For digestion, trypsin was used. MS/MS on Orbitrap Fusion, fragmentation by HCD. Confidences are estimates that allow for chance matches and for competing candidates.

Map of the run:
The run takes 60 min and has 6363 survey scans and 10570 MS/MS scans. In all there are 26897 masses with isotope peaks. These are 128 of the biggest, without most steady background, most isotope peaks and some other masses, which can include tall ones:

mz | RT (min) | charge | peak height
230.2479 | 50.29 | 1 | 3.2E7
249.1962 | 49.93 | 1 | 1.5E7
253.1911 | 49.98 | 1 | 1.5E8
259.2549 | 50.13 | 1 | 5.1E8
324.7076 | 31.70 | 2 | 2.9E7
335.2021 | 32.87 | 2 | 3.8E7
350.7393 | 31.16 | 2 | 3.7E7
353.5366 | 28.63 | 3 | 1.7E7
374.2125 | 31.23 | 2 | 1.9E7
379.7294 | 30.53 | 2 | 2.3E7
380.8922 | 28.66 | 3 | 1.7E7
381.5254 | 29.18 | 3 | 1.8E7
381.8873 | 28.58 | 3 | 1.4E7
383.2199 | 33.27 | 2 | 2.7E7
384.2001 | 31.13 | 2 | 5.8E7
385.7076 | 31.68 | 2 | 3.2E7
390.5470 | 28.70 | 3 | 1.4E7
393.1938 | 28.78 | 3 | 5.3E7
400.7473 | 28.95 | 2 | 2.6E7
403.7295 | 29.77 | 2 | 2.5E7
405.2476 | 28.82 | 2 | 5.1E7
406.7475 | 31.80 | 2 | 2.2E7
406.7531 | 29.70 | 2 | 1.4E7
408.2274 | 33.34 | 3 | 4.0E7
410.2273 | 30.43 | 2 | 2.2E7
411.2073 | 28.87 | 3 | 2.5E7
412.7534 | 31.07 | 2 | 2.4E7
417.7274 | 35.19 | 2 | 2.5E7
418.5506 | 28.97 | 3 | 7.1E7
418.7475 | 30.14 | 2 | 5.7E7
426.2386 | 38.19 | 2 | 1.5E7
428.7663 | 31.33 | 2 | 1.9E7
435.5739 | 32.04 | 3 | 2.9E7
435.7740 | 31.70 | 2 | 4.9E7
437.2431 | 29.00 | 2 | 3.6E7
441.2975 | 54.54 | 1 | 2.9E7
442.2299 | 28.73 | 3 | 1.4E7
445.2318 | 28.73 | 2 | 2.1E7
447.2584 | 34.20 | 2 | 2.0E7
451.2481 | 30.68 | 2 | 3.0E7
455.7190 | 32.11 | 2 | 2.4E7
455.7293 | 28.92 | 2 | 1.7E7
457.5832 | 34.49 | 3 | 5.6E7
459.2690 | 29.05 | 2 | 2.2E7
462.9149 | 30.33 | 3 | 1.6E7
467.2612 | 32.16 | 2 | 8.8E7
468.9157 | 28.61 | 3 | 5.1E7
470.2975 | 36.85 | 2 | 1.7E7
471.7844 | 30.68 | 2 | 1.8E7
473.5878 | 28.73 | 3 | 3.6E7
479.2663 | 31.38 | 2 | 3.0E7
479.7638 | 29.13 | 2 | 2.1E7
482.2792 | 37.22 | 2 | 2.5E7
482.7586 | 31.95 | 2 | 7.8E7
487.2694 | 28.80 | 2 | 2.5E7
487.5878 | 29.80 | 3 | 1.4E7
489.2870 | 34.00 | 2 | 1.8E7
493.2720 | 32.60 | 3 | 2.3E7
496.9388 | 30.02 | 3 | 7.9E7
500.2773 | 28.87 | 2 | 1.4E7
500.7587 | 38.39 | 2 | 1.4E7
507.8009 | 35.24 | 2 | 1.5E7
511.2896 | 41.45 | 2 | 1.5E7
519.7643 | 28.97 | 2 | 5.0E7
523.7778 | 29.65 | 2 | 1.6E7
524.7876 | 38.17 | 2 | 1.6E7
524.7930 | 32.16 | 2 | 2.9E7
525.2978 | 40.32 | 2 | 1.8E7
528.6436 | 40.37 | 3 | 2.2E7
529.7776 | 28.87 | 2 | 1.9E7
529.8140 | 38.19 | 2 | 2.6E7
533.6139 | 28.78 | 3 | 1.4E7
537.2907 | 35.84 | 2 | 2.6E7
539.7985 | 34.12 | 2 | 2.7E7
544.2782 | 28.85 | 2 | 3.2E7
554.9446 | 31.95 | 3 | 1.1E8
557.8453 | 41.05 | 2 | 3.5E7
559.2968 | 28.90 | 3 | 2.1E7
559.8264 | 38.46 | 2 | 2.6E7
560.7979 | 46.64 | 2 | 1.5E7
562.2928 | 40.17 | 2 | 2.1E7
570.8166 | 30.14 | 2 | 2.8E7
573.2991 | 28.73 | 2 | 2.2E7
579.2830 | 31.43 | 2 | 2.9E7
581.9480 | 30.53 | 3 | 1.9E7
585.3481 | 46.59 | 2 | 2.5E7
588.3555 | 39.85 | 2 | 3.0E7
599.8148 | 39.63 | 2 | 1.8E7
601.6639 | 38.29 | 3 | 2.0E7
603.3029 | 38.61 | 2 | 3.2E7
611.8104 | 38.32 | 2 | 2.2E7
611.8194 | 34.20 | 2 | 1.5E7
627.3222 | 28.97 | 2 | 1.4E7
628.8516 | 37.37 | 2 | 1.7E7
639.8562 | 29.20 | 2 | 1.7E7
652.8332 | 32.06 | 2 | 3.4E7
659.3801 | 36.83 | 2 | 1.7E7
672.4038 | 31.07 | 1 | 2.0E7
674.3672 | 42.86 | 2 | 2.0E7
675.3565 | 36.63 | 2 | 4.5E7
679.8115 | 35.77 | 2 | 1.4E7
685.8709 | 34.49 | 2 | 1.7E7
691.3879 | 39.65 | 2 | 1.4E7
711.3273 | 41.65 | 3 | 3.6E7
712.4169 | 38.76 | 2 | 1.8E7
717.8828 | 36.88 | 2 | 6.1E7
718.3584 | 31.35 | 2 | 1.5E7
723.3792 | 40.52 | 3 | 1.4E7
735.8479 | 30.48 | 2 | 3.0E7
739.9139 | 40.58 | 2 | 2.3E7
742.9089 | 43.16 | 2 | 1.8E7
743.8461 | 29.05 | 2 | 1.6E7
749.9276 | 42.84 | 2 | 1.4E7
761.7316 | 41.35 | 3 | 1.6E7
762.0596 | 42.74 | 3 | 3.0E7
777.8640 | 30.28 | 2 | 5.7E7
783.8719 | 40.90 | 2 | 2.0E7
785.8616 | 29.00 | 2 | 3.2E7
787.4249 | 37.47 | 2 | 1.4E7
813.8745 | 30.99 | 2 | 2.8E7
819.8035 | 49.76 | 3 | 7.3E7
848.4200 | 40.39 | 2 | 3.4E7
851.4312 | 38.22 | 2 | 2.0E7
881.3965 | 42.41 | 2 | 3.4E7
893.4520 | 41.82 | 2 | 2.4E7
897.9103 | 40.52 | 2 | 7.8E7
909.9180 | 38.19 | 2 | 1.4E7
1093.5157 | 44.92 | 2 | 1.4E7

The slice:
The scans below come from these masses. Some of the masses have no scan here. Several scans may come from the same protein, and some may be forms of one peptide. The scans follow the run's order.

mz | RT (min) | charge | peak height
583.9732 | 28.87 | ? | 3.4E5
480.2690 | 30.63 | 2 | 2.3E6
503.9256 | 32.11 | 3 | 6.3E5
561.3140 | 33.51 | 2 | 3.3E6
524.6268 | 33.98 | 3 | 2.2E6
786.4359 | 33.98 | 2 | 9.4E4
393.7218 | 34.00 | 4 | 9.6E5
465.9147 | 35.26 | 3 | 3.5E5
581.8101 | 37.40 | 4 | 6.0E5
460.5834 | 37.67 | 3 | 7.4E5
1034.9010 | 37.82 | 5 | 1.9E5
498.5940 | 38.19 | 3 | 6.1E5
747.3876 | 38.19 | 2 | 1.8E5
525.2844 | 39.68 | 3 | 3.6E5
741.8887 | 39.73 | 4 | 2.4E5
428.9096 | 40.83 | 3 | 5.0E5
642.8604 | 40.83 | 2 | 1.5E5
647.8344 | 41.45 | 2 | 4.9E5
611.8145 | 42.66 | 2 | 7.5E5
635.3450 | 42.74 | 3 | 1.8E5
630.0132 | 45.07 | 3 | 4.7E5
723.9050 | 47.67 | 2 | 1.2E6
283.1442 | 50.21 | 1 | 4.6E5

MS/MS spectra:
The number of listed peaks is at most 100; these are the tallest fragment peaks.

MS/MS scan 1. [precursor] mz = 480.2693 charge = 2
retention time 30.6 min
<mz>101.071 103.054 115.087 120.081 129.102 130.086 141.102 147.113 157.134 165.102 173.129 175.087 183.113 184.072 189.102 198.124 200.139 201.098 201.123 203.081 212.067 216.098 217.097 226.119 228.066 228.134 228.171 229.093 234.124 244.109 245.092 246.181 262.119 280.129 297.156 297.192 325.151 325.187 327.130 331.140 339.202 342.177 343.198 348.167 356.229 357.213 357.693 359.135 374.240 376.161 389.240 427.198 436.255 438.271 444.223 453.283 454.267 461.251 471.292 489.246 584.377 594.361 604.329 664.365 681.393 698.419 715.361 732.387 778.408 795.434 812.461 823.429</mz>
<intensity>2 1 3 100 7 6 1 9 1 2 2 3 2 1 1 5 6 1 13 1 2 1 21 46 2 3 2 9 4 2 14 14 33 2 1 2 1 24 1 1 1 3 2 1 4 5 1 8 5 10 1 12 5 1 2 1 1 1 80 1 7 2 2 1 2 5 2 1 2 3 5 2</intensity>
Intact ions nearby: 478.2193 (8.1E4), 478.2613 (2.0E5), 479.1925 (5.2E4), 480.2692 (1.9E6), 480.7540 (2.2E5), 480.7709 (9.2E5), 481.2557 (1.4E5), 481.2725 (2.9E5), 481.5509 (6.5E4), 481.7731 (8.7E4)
Likeliest peptide: FNNIPQVK
Confidence: 0.99
Interpreted peaks:
120.081,imm(F)
471.292,y4+
226.119,PQ internal
262.119,b2+
325.187,NIP internal
246.181,y2+
245.092,b2-NH3+
376.161,b3+
147.113,y1+
229.093,NN internal
359.135,b3-NH3+
129.102,y1-H2O+
584.377,y5+
200.139,NI-CO internal
130.086,y1-NH3+
357.213,y3-NH3+
698.419,y6+
374.240,y3+
812.461,y7+
198.124,PQ-CO internal
234.124,a2+
356.229,y3-H2O+
228.134,NI internal
795.434,y7-NH3+
342.177,NNI internal
681.393,y6-NH3+
101.071,imm(Q)
228.171,y2-H2O+
244.109,b2-H2O+
454.267,y4-NH3+
453.283,y4-H2O+
339.202,IPQ internal
438.271,IPQV internal
461.251,a4+
348.167,a3+
489.246,b4+
201.098,NN-CO internal

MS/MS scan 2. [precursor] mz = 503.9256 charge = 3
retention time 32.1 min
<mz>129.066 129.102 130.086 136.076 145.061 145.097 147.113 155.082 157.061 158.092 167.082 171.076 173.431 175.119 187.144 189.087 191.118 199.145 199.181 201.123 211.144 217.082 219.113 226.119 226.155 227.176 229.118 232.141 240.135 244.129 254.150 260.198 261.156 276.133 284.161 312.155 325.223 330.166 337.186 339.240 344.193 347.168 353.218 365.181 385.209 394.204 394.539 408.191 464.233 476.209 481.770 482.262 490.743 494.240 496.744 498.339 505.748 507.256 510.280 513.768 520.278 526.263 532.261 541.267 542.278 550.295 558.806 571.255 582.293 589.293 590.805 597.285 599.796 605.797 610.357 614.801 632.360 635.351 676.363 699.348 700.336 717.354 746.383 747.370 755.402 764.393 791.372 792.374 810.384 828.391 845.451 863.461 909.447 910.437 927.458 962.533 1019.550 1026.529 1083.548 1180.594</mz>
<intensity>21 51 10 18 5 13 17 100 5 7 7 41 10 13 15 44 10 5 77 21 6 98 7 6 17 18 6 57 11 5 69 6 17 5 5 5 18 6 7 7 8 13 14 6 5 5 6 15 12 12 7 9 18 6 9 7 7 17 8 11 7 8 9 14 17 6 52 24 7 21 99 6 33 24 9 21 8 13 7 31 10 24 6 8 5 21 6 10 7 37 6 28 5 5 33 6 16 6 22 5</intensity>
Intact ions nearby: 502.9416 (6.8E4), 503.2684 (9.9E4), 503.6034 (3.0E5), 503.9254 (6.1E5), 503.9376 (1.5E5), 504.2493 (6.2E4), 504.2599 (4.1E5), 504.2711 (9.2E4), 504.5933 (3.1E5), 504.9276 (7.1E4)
Likeliest peptide: TDIPGVVEKYM(+15.99)NK
Confidence: 0.99
Interpreted peaks:
590.805,y10++
217.082,b2+
254.150,PGV internal
558.806,y10-CH4SO++
129.102,y1-H2O+
189.087,a2+
828.391,y6+
927.458,y7+
699.348,y5+
863.461,y7-CH4SO+
571.255,y4+
1083.548,y9+
764.393,y6-CH4SO+
136.076,imm(Y)
542.278,y9++
507.256,y4-CH4SO+
261.156,y2+
147.113,y1+
1019.550,y9-CH4SO+
408.191,y3+
353.218,PGVV internal
635.351,y5-CH4SO+
464.233,y7++
513.768,y8++
130.086,y1-NH3+
610.357,PGVVEK internal
482.262,PGVVE internal
510.280,y9-CH4SO++
344.193,y3-CH4SO+
520.278,VEKY internal
481.770,y8-CH4SO++
582.293,y10-NH3++
810.384,y6-H2O+
1026.529,y8+
394.539,y10+++ isotope
330.166,b3+
962.533,y8-CH4SO+
910.437,y7-NH3+
244.129,y2-NH3+
909.447,y7-H2O+
1180.594,y10+
394.204,y10+++
312.155,b3-H2O+
385.209,GVVE internal

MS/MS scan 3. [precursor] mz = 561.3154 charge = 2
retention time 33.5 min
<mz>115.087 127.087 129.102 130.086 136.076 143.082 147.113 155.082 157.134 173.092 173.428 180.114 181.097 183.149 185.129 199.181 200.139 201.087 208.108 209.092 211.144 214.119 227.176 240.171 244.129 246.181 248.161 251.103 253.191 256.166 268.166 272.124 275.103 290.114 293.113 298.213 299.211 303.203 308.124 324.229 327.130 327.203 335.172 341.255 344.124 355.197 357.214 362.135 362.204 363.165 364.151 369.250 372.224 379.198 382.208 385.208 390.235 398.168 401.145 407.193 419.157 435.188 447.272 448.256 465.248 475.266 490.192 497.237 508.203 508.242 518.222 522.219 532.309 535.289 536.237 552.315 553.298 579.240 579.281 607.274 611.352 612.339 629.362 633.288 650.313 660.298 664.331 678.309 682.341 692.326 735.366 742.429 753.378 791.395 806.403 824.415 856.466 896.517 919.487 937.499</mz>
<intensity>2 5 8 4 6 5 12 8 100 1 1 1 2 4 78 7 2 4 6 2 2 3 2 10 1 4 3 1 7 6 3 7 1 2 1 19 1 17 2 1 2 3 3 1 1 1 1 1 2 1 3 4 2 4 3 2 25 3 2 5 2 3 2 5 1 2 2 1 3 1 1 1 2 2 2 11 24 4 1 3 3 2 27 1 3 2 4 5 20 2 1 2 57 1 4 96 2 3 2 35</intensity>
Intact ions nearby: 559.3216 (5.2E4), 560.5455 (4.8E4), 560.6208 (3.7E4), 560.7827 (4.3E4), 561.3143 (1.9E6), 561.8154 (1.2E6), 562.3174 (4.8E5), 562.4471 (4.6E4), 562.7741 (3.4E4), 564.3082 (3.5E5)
Likeliest peptide: ALIAAEYSGVK
Confidence: 0.99
Interpreted peaks:
157.134,a2+
824.415,y8+
185.129,b2+
753.378,y7+
937.499,y9+
390.235,y4+
553.298,y5+
682.341,y6+
298.213,b3+
303.203,y3+
147.113,y1+
129.102,y1-H2O+
199.181,LI-CO internal
272.124,AAE internal
136.076,imm(Y)
256.166,IAA internal
143.082,AA internal
407.193,YSGV internal
130.086,y1-NH3+
806.403,y8-H2O+
369.250,b4+
246.181,y2+
201.087,AE internal
664.331,y6-H2O+
435.188,AAEY internal
364.151,AEY internal
385.208,IAAE internal
227.176,LI internal
290.114,YSG-H2O internal
308.124,YSG internal
372.224,y4-H2O+
115.087,AA-CO internal
535.289,y5-H2O+
919.487,y9-H2O+
244.129,SGV internal
341.255,a4+
735.366,y7-H2O+
251.103,YS internal
173.092,AE-CO internal
293.113,EY internal
275.103,EY-H2O internal

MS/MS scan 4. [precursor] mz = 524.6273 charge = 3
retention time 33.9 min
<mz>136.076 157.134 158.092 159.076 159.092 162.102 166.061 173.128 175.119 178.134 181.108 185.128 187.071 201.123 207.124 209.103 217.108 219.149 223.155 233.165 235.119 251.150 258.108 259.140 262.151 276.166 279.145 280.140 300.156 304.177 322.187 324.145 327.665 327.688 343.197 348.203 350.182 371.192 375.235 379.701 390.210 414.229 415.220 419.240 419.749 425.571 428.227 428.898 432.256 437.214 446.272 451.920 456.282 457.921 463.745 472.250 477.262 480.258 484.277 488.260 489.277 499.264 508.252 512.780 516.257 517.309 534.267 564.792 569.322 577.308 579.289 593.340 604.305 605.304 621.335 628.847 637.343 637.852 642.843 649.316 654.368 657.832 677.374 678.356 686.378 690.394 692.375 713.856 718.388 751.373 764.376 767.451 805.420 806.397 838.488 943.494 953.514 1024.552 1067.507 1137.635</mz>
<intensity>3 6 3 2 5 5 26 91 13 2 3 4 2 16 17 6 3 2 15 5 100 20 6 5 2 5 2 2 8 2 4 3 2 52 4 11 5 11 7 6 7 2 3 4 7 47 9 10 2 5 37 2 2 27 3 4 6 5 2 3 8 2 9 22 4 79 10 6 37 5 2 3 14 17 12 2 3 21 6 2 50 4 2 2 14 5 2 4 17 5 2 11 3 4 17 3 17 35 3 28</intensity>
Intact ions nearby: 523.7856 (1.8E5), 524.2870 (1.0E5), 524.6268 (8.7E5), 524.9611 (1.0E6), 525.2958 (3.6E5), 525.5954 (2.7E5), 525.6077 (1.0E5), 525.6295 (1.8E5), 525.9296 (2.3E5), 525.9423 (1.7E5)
Likeliest peptide: TVPHLADAIHAAVTR
Confidence: 0.99
Interpreted peaks:
235.119,PH internal
173.128,a2+
517.309,y5+
327.688,y6++
654.368,y6+
425.571,y12+++
446.272,y4+
569.322,y11++
1024.552,y10+
1137.635,y11+
457.921,y13+++
512.780,y10++
637.852,y12++
251.150,HL internal
207.124,PH-CO internal
953.514,y9+
838.488,y8+
605.304,PHLADA internal
201.123,b2+
223.155,HL-CO internal
686.378,y13++
175.119,y1+
371.192,LADA internal
348.203,PHL internal
767.451,y7+
534.267,PHLAD internal
300.156,LAD internal
419.749,y8++
375.235,y3+
157.134,LA-CO internal
258.108,ADA internal
209.103,HA internal
477.262,y9++
437.214,HLAD internal
259.140,y2-NH3+
276.166,y2+
185.128,LA internal
419.240,PHLA internal
322.187,HLA internal
343.197,AAVT internal
805.420,b8+
158.092,y1-NH3+
181.108,HA-CO internal
637.343,y6-NH3+
628.847,y12-H2O++
187.071,AD internal
280.140,HAA internal
159.076,AD-CO internal
677.374,y13-H2O++

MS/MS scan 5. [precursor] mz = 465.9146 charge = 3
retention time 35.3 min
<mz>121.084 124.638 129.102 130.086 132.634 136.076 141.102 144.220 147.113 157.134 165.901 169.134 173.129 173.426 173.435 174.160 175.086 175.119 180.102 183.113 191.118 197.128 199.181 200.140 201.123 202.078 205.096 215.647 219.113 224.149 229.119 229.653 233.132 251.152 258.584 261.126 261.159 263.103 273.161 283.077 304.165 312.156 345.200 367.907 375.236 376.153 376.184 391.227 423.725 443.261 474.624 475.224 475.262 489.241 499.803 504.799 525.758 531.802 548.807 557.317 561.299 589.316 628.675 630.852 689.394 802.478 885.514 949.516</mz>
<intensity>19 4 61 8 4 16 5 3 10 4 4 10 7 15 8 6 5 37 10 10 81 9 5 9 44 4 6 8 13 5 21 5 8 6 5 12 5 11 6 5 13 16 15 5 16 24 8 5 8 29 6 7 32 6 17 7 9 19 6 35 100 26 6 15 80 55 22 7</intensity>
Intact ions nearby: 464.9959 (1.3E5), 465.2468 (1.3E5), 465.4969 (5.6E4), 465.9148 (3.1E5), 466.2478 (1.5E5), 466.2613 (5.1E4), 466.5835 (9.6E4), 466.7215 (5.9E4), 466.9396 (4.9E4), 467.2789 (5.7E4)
Likeliest peptide: AFDLM(+15.99)LKGESIR
Confidence: 0.99
Interpreted peaks:
561.299,y5+
191.118,a2+
689.394,y6+
802.478,y7+
201.123,SI internal
175.119,y1+
557.317,y10-CH4SO++
475.262,y8++
443.261,y8-CH4SO++
589.316,y10++
376.153,DLM(+15.99) internal
885.514,y8-CH4SO+
229.119,DL internal
531.802,y9++
499.803,y9-CH4SO++
375.236,y3+
345.200,y6++
219.113,b2+
261.126,LM(+15.99) internal
263.103,FD internal
183.113,SI-H2O internal
376.184,FDL internal
233.132,LM(+15.99)-CO internal
173.129,SI-CO internal
949.516,y8+
489.241,DLM(+15.99)L internal

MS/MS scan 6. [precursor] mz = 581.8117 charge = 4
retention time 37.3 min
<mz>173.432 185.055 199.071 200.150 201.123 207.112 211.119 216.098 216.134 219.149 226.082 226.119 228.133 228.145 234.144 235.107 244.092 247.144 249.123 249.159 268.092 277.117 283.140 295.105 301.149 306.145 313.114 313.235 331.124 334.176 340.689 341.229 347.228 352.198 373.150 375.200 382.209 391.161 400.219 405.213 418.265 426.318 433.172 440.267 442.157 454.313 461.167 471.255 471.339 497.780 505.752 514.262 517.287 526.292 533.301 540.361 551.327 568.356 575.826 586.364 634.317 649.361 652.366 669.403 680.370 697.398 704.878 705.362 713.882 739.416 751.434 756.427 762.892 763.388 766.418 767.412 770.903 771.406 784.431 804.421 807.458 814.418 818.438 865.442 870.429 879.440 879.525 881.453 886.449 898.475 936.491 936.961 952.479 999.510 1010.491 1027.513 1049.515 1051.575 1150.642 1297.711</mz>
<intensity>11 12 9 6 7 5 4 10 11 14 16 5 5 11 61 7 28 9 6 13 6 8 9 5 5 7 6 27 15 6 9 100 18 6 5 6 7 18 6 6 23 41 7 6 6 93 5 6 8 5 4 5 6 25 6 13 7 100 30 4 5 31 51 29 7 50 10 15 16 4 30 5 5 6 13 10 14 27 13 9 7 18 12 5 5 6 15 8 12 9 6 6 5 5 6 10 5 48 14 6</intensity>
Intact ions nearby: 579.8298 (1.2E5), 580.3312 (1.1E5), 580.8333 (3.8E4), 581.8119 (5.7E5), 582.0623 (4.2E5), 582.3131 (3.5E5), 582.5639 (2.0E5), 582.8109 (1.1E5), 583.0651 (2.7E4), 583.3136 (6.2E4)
Likeliest peptide: RALLNESNEFVGDKVAYALSK
Confidence: 0.99
Interpreted peaks:
341.229,b3+
568.356,b5+
454.313,b4+
234.144,y2+
652.366,y6+
697.398,b6+
1051.575,y10+
426.318,a4+
649.361,y12++
751.434,y7+
575.826,y11++
669.403,a6+
244.092,NE internal
313.235,a3+
526.292,y10++
418.265,y4+
391.161,NEF internal
347.228,y3+
814.418,y15++
713.882,y13++
226.082,NE-H2O internal
705.362,y13-NH3++
879.525,y8+
331.124,NES internal
219.149,b4-NH3++
1150.642,y11+
770.903,y14++
766.418,b7-H2O+
784.431,b7+
540.361,a5+
228.145,b2+
216.134,y2-H2O+
1027.513,b9+
216.098,NE-CO internal
704.878,y13-H2O++
340.689,b6-NH3++
898.475,b8+
247.144,FV internal
881.453,b8-NH3+
277.117,EF internal
201.123,y4-NH3++
235.107,AY internal
306.145,AYA internal
551.327,b5-NH3+
680.370,b6-NH3+
249.123,EF-CO internal
313.114,NES-H2O internal
400.219,VGDK internal
200.150,a2+
440.267,y8++
1297.711,y12+
1010.491,b9-NH3+
517.287,y10-H2O++
334.176,VAY internal
405.213,VAYA internal
228.133,LN internal
207.112,AY-CO internal
514.262,b9++
373.150,NEF-H2O internal
497.780,y9++
301.149,GDK internal
870.429,y16-NH3++
211.119,b2-NH3+
505.752,b9-NH3++

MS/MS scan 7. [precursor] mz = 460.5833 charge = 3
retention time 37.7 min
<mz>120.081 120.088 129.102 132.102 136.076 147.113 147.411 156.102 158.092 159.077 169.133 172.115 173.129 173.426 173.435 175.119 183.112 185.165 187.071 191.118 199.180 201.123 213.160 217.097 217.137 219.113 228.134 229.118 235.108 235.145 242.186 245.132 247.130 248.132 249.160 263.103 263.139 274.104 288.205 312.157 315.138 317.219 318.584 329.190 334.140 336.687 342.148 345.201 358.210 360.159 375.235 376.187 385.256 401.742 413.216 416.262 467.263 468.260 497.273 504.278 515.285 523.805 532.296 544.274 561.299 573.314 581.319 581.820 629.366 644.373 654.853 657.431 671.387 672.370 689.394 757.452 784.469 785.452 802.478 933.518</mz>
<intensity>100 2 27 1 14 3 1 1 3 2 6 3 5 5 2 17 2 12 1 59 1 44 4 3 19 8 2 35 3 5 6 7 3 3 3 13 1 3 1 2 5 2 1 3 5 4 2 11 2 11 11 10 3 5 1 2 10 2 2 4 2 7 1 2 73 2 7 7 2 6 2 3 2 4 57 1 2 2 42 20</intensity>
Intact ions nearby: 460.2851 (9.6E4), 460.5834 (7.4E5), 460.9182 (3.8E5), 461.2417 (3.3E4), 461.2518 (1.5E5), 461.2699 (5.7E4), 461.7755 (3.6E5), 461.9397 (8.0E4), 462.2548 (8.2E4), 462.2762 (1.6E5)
Against scan 5, this peptide measures about 15.99 Da lighter. Recurring here: that scan's b2+, y1+, y3+, y5+, y6+, y6++ and y7+. Moved by the same mass, divided by the ion's charge: scan 5's y8+ to 933.518, y8++ to 467.263, y9++ to 523.805, y10++ to 581.319.
Likeliest peptide: AFDLMLKGESIR
Confidence: 0.99
Interpreted peaks:
120.081,imm(F)
561.299,y5+
191.118,a2+
689.394,y6+
201.123,SI internal
802.478,y7+
229.118,DL internal
933.518,y8+
217.137,LM-CO internal
175.119,y1+
263.103,FD internal
360.159,DLM internal
375.235,y3+
345.201,y6++
376.187,FDL internal
467.263,y8++
219.113,b2+
523.805,y9++
581.820,y10++ isotope
245.132,LM internal
581.319,y10++
242.186,LK internal
173.129,SI-CO internal
334.140,b3+
401.742,y7++
672.370,y6-NH3+
504.278,y4+
336.687,y6-NH3++
274.104,GES internal
235.108,FD-CO internal
158.092,y1-NH3+
785.452,y7-NH3+
183.112,SI-H2O internal
544.274,y5-NH3+
671.387,y6-H2O+
654.853,y11++
159.077,GE-CO internal
358.210,y3-NH3+
784.469,y7-H2O+
288.205,y2+
187.071,GE internal

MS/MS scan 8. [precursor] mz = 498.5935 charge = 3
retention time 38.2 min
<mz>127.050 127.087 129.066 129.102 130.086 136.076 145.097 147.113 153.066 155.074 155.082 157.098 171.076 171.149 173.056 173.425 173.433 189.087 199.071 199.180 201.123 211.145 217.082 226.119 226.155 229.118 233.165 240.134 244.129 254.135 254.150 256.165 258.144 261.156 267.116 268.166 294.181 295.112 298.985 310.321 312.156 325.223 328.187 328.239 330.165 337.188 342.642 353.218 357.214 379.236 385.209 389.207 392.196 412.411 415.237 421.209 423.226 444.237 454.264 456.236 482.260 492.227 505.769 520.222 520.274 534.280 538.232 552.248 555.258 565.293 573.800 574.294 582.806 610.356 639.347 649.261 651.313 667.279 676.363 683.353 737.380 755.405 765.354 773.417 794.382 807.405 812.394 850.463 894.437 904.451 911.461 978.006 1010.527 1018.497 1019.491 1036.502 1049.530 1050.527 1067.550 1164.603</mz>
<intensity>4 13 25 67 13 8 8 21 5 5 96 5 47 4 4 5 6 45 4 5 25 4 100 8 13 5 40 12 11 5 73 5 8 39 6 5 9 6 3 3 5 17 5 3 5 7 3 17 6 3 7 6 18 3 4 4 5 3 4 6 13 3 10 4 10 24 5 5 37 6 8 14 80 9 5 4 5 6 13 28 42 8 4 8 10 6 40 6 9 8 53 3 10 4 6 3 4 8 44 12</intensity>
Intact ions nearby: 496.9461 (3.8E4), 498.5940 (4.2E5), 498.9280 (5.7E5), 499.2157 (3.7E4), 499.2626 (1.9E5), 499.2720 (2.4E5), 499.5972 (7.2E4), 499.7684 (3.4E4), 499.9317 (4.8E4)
Against scan 2, the neutral mass is about 16.00 Da lighter. Recurring here: scan 2's b2+, b3+, y1+ and y2+. Shifted by that mass: scan 2's y3+ to 392.196, y4+ to 555.258, y5+ to 683.353, y6+ to 812.394, y7+ to 911.461.
Likeliest peptide: TDIPGVVEKYMNK
Confidence: 0.99
Interpreted peaks:
217.082,b2+
155.082,PG internal
582.806,y10++
254.150,PGV internal
129.102,y1-H2O+
911.461,y7+
189.087,a2+
1067.550,y9+
812.394,y6+
261.156,y2+
555.258,y4+
683.353,y5+
201.123,DI-CO internal
534.280,y9++
147.113,y1+
392.196,y3+
353.218,PGVV internal
574.294,y10-NH3++
130.086,y1-NH3+
482.260,PGVVE internal
127.087,PG-CO internal
1164.603,y10+
240.134,EK-H2O internal
244.129,y2-NH3+
1010.527,y8+
520.274,VEKY internal
794.382,y6-H2O+
505.769,y8++
894.437,y7-NH3+
610.356,PGVVEK internal
1050.527,y9-NH3+
573.800,y10-H2O++
136.076,imm(Y)
258.144,EK internal
385.209,GVVE internal
565.293,b6-H2O+
456.236,y7++
295.112,YM internal
267.116,YM-CO internal
357.214,VEK internal
639.347,y11++
330.165,b3+
229.118,DI internal
256.165,GVV internal
328.187,VVE internal
552.248,EKYM internal
312.156,b3-H2O+
157.098,GV internal
538.232,y4-NH3+
268.166,IPG internal
1049.530,y9-H2O+
211.145,IP internal
421.209,EKY internal
199.071,b2-H2O+

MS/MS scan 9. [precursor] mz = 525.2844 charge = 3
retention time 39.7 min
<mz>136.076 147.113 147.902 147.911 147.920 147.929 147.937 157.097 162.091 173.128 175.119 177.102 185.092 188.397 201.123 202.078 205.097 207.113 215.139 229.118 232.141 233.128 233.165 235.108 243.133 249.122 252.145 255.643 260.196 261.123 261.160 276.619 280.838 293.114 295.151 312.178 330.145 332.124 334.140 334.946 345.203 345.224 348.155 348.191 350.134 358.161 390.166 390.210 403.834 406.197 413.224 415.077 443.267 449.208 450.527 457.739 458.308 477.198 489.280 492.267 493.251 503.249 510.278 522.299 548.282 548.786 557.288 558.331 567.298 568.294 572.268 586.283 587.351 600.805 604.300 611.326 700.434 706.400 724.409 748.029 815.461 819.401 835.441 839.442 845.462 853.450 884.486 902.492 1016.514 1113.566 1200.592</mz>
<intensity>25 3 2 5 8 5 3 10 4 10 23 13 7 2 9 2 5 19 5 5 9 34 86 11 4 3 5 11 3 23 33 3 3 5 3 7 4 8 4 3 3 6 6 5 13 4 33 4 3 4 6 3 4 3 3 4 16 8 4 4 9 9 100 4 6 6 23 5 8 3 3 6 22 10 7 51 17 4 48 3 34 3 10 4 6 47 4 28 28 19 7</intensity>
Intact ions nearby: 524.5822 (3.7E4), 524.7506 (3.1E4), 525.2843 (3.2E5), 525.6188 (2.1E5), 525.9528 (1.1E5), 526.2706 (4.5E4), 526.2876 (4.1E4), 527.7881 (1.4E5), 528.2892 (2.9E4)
Likeliest peptide: LFLSPYELTPTHR
Confidence: 0.99
Interpreted peaks:
510.278,y4+
233.165,a2+
611.326,y5+
724.409,y6+
853.450,y7+
233.128,PY-CO internal
390.166,PYE internal
261.160,b2+
1016.514,y8+
136.076,imm(Y)
557.288,y9++
261.123,PY internal
175.119,y1+
1113.566,y9+
255.643,y4++
157.097,SP-CO internal
600.805,y10++
173.128,LS-CO internal
835.441,y7-H2O+
493.251,y4-NH3+
503.249,PYEL internal
201.123,LS internal
477.198,SPYE internal
604.300,PYELT internal
185.092,SP internal
312.178,y2+
1200.592,y10+
348.155,SPY internal
413.224,y3+
548.786,y9-H2O++ isotope
548.282,y9-H2O++
293.114,YE internal
348.191,FLS internal
215.139,LT internal
558.331,b5+
706.400,y6-H2O+
406.197,YEL internal
492.267,y4-H2O+
330.145,SPY-H2O internal
243.133,EL internal
443.267,b4-H2O+
295.151,y2-NH3+

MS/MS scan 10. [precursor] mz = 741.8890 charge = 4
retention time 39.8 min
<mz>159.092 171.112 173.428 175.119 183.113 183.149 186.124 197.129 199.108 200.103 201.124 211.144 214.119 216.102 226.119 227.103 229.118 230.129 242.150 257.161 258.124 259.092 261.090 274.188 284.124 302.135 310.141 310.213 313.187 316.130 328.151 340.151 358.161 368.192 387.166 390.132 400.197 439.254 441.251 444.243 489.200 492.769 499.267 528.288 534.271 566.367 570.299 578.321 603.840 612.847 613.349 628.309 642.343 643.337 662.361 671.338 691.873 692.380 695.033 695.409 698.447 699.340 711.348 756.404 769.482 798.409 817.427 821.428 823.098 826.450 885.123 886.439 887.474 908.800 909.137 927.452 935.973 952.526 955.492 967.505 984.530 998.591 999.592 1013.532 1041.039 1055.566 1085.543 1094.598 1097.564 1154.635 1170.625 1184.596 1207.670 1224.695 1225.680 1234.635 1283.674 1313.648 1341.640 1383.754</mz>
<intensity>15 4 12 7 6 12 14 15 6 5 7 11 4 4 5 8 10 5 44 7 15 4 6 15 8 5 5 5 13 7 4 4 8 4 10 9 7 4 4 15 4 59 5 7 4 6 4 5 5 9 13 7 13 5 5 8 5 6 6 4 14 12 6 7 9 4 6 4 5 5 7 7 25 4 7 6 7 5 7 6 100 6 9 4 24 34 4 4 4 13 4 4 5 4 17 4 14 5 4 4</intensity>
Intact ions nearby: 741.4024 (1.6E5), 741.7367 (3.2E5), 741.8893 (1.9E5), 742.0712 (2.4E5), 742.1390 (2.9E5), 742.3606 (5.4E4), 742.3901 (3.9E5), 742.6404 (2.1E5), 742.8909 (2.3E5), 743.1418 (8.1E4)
Likeliest peptide: AAVAWEAGKPLVMEEVEVAPPQKMEVR
Confidence: 0.99
Interpreted peaks:
984.530,y8+
492.769,y8++
242.150,b3+
1055.566,y9+
887.474,y7+
1041.039,y18++
444.243,y7++
274.188,y2+
258.124,AW internal
159.092,imm(W)
1283.674,y11+
186.124,GK internal
313.187,b4+
1154.635,y10+
642.343,y11++
183.149,PL-CO internal
699.340,b7+
211.144,PL internal
229.118,EV internal
387.166,AWE internal
390.132,MEE internal
358.161,EEV internal
955.492,b18++
886.439,y15++
175.119,y1+
257.161,y2-NH3+
528.288,y9++
756.404,y13++
935.973,y16++
628.309,b6+
316.130,WE internal
201.124,EV-CO internal
692.380,y12++ isotope
711.348,PPQKME internal
261.090,ME internal
927.452,y16-NH3++
967.505,y8-NH3+
691.873,y12++
310.213,PLV internal
662.361,y5+
230.129,AW-CO internal
226.119,PQ internal
499.267,b5+
570.299,PLVME internal
1094.598,b11+
489.200,VMEE internal
534.271,y4+
441.251,PLVM internal
340.151,EEV-H2O internal
171.112,AV internal
259.092,EE internal

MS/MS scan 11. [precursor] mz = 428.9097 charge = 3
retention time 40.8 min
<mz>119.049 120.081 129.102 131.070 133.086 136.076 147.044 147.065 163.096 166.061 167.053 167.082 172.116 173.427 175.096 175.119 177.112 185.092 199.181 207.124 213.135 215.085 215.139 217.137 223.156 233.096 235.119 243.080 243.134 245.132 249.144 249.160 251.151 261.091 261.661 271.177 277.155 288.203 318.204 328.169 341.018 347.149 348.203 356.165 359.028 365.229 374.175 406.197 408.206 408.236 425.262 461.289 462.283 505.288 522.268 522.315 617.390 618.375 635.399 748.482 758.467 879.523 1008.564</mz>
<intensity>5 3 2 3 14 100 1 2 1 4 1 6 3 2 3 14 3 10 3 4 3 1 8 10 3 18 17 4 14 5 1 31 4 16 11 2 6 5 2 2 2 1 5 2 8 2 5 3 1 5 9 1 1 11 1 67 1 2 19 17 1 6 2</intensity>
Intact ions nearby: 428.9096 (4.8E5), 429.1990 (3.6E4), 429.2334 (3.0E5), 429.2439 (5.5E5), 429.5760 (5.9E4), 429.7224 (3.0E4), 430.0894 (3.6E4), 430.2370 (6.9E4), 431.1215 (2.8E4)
Likeliest peptide: YLEMILPHIR
Confidence: 0.99
Interpreted peaks:
136.076,imm(Y)
522.315,y4+
249.160,a2+
635.399,y5+
233.096,EM-CO internal
235.119,PH internal
748.482,y6+
261.091,EM internal
175.119,y1+
243.134,LE internal
505.288,y4-NH3+
261.661,y4++
217.137,MI-CO internal
425.262,y3+
215.139,LE-CO internal
879.523,y7+
277.155,b2+
288.203,y2+
408.236,y3-NH3+
374.175,LEM internal
348.203,LPH internal
245.132,MI internal
251.151,HI internal
207.124,PH-CO internal
243.080,EM-H2O internal
406.197,b3+
213.135,y3++
223.156,HI-CO internal
318.204,y5++
618.375,y5-NH3+
356.165,LEM-H2O internal
1008.564,y8+
271.177,y2-NH3+
461.289,ILPH internal

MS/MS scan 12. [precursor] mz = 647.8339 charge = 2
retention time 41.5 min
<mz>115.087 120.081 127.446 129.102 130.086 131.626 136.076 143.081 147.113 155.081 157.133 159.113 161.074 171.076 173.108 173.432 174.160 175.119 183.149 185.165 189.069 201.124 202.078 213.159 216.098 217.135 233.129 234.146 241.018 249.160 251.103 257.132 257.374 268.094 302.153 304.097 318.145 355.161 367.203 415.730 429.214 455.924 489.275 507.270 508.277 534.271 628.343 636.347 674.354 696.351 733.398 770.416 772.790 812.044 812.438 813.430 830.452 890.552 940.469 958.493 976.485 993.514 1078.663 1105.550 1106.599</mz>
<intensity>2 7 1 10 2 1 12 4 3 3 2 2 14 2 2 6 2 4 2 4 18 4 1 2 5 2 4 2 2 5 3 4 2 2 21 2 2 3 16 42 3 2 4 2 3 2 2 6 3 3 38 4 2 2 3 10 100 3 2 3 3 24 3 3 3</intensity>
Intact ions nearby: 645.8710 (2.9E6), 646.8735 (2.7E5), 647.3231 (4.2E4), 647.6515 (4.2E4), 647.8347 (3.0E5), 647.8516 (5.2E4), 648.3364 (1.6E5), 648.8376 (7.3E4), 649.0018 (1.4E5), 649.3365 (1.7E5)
Likeliest peptide: GMIYPPFSNIR
Confidence: 0.99
Interpreted peaks:
830.452,y7+
415.730,y7++
733.398,y6+
993.514,y8+
302.153,b3+
189.069,b2+
367.203,y6++
161.074,a2+
136.076,imm(Y)
813.430,y7-NH3+
120.081,imm(F)
636.347,y5+
489.275,y4+
175.119,y1+
812.438,y7-H2O+
429.214,PPFS internal
976.485,y8-NH3+
1106.599,y9+

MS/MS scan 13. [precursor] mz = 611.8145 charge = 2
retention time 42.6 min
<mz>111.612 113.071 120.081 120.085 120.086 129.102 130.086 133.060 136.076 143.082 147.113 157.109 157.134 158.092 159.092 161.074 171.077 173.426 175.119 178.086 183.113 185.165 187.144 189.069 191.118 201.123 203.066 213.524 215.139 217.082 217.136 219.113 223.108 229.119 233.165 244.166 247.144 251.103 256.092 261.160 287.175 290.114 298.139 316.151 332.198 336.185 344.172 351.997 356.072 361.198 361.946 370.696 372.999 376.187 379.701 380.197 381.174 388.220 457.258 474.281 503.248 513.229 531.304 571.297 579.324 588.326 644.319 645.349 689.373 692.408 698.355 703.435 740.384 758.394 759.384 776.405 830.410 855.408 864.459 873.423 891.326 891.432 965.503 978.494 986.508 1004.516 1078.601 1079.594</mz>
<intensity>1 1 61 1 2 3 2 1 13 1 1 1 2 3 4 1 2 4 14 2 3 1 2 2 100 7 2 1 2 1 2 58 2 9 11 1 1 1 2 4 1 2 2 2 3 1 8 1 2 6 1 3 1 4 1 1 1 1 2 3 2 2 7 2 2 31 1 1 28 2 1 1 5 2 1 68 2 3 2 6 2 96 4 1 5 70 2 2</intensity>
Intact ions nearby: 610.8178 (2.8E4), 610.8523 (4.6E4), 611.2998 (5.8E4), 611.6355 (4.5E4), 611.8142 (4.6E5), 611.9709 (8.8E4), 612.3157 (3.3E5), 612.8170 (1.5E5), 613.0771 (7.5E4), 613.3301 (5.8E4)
Likeliest peptide: AFLDSTGGLWR
Confidence: 0.99
Interpreted peaks:
191.118,a2+
891.432,y8+
1004.516,y9+
776.405,y7+
120.081,imm(F)
219.113,b2+
588.326,y5+
689.373,y6+
175.119,y1+
233.165,FL-CO internal
229.119,LD internal
344.172,y2-NH3+
531.304,y4+
201.123,LD-CO internal
873.423,y8-H2O+
361.198,y2+
986.508,y9-H2O+
376.187,FLD internal
159.092,imm(W)
261.160,FL internal
332.198,b3+
158.092,y1-NH3+
474.281,y3+
316.151,LDS internal
457.258,y3-NH3+
571.297,y5-NH3+
203.066,DS internal
298.139,LDS-H2O internal
758.394,y7-H2O+
336.185,y6-H2O++
759.384,y7-NH3+
380.197,y7-NH3++
379.701,y7-H2O++
157.109,y1-H2O+

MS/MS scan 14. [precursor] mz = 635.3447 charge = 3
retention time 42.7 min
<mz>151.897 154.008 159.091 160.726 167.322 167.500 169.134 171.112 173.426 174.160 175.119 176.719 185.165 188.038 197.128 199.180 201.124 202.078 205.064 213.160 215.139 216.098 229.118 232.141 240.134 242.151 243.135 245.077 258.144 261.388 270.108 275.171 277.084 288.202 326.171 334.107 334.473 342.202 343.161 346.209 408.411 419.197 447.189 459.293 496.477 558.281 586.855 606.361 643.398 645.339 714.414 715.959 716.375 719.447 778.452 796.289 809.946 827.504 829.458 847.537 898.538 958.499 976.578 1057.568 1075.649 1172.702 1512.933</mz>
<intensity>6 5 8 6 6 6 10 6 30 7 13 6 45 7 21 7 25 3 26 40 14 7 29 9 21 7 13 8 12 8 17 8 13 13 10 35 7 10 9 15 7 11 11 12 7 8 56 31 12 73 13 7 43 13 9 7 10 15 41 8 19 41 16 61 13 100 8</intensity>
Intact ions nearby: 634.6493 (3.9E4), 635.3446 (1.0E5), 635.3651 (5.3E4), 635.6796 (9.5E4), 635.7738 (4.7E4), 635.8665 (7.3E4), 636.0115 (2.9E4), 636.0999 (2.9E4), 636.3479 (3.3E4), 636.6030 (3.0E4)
Likeliest peptide: GDLGM(+15.99)EIPVEKIFLAQK
Confidence: 0.99
Interpreted peaks:
1172.702,y10+
586.855,y10++
334.107,GM(+15.99)E internal
606.361,y5+
976.578,y8+
346.209,y3+
1075.649,y9+
719.447,y6+
714.414,PVEKIF internal
258.144,a3+
643.398,y11++
459.293,y4+
447.189,LGM(+15.99)E internal
809.946,y14++
326.171,PVE internal
343.161,b4+
847.537,y7+
275.171,y2+

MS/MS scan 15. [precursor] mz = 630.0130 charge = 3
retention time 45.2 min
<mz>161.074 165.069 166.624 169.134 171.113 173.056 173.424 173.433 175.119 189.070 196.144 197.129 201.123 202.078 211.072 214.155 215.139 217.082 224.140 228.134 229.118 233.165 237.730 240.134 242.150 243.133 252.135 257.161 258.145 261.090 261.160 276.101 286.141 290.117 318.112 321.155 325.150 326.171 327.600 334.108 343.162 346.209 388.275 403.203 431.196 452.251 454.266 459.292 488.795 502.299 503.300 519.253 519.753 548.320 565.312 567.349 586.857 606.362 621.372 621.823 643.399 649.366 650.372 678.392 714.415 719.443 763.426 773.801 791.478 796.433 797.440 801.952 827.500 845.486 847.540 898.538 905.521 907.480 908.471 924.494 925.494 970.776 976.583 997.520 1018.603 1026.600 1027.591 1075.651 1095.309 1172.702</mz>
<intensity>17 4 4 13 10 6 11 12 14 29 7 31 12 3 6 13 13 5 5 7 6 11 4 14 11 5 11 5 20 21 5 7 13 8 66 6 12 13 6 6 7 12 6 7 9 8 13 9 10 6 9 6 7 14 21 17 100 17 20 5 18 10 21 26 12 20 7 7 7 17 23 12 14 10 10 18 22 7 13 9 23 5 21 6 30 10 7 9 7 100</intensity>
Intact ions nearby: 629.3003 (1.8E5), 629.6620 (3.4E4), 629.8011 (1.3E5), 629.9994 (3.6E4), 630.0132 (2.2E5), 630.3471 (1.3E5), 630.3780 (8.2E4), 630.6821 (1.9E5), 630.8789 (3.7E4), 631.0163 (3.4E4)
Against scan 14, this peptide measures about 16.00 Da lighter. The peaks in common include that scan's y5+, y6+, y7+, y8+, y9+, y10+, y10++ and y11++. Moved by the same mass, divided by the ion's charge: scan 14's y14++ to 801.952.
Likeliest peptide: GDLGMEIPVEKIFLAQK
Confidence: 0.99
Interpreted peaks:
1172.702,y10+
586.857,y10++
318.112,GME internal
976.583,y8+
258.145,a3+
719.443,y6+
643.399,y11++
606.362,y5+
567.349,PVEKI internal
454.266,PVEK internal
286.141,b3+
326.171,PVE internal
346.209,y3+
325.150,b4-H2O+
714.415,PVEKIF internal
801.952,y14++
488.795,y8++
847.540,y7+
459.292,y4+
1075.651,y9+
431.196,LGME internal
343.162,b4+
173.056,b2+
257.161,y2-H2O+

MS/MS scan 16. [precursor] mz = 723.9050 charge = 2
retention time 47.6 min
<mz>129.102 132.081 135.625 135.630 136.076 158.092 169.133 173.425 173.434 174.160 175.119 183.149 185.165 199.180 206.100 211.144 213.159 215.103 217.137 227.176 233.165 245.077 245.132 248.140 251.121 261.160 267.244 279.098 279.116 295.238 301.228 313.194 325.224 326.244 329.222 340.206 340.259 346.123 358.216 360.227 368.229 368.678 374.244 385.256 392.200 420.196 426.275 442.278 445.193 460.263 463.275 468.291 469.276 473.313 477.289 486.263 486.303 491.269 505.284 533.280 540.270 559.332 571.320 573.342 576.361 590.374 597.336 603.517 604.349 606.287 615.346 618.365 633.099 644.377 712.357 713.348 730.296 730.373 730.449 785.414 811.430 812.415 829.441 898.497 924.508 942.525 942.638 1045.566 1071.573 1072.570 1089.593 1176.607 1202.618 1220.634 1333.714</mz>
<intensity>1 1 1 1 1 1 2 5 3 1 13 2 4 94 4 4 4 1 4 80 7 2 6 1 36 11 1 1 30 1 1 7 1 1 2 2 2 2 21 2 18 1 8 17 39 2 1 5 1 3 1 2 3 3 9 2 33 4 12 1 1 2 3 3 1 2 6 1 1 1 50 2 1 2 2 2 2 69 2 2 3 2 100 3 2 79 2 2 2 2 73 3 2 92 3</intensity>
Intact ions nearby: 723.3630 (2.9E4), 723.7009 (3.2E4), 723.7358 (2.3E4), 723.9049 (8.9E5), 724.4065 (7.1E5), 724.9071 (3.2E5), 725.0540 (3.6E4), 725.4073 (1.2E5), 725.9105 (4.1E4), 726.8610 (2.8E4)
Likeliest peptide: LIMFLVDETPLR
Confidence: 0.98
Interpreted peaks:
829.441,y7+
199.180,a2+
1220.634,y10+
227.176,b2+
942.525,y8+
1089.593,y9+
730.373,y6+
615.346,y5+
392.200,IMF internal
251.121,MF-CO internal
486.303,y4+
279.116,MF internal
358.216,b3+
368.229,y3-NH3+
385.256,y3+
175.119,y1+
505.284,b4+
261.160,FL internal
477.289,a4+
233.165,FL-CO internal
245.132,IM internal
597.336,y5-H2O+
217.137,IM-CO internal
185.165,LV-CO internal
213.159,LV internal
211.144,PL internal
491.269,MFLV internal
469.276,y4-NH3+
1333.714,y11+
811.430,y7-H2O+
360.227,FLV internal
340.206,b3-H2O+
712.357,y6-H2O+
924.508,y8-H2O+
1202.618,y10-H2O+
183.149,PL-CO internal
468.291,y4-H2O+
618.365,b5+
245.077,DE internal
1072.570,y9-NH3+
590.374,a5+
713.348,y6-NH3+
812.415,y7-NH3+
1071.573,y9-H2O+
346.123,DET internal
445.193,VDET internal
158.092,y1-NH3+
215.103,VD internal

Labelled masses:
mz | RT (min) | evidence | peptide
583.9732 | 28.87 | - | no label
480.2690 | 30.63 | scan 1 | FNNIPQVK
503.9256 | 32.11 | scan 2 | TDIPGVVEKYM(+15.99)NK
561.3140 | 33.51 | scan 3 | ALIAAEYSGVK
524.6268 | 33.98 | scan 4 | TVPHLADAIHAAVTR
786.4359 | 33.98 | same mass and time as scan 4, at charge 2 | TVPHLADAIHAAVTR
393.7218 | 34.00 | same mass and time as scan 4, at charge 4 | TVPHLADAIHAAVTR
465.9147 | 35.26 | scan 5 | AFDLM(+15.99)LKGESIR
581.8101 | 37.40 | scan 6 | RALLNESNEFVGDKVAYALSK
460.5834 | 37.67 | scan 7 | AFDLMLKGESIR
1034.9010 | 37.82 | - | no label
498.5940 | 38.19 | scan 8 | TDIPGVVEKYMNK
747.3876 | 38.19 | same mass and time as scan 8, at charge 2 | TDIPGVVEKYMNK
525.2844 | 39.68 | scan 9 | LFLSPYELTPTHR
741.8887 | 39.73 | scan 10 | AAVAWEAGKPLVMEEVEVAPPQKMEVR
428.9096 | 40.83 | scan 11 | YLEMILPHIR
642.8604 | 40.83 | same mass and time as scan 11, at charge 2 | YLEMILPHIR
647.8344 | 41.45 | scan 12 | GMIYPPFSNIR
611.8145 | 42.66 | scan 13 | AFLDSTGGLWR
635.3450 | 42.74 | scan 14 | GDLGM(+15.99)EIPVEKIFLAQK
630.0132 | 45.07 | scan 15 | GDLGMEIPVEKIFLAQK
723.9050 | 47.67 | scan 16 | LIMFLVDETPLR
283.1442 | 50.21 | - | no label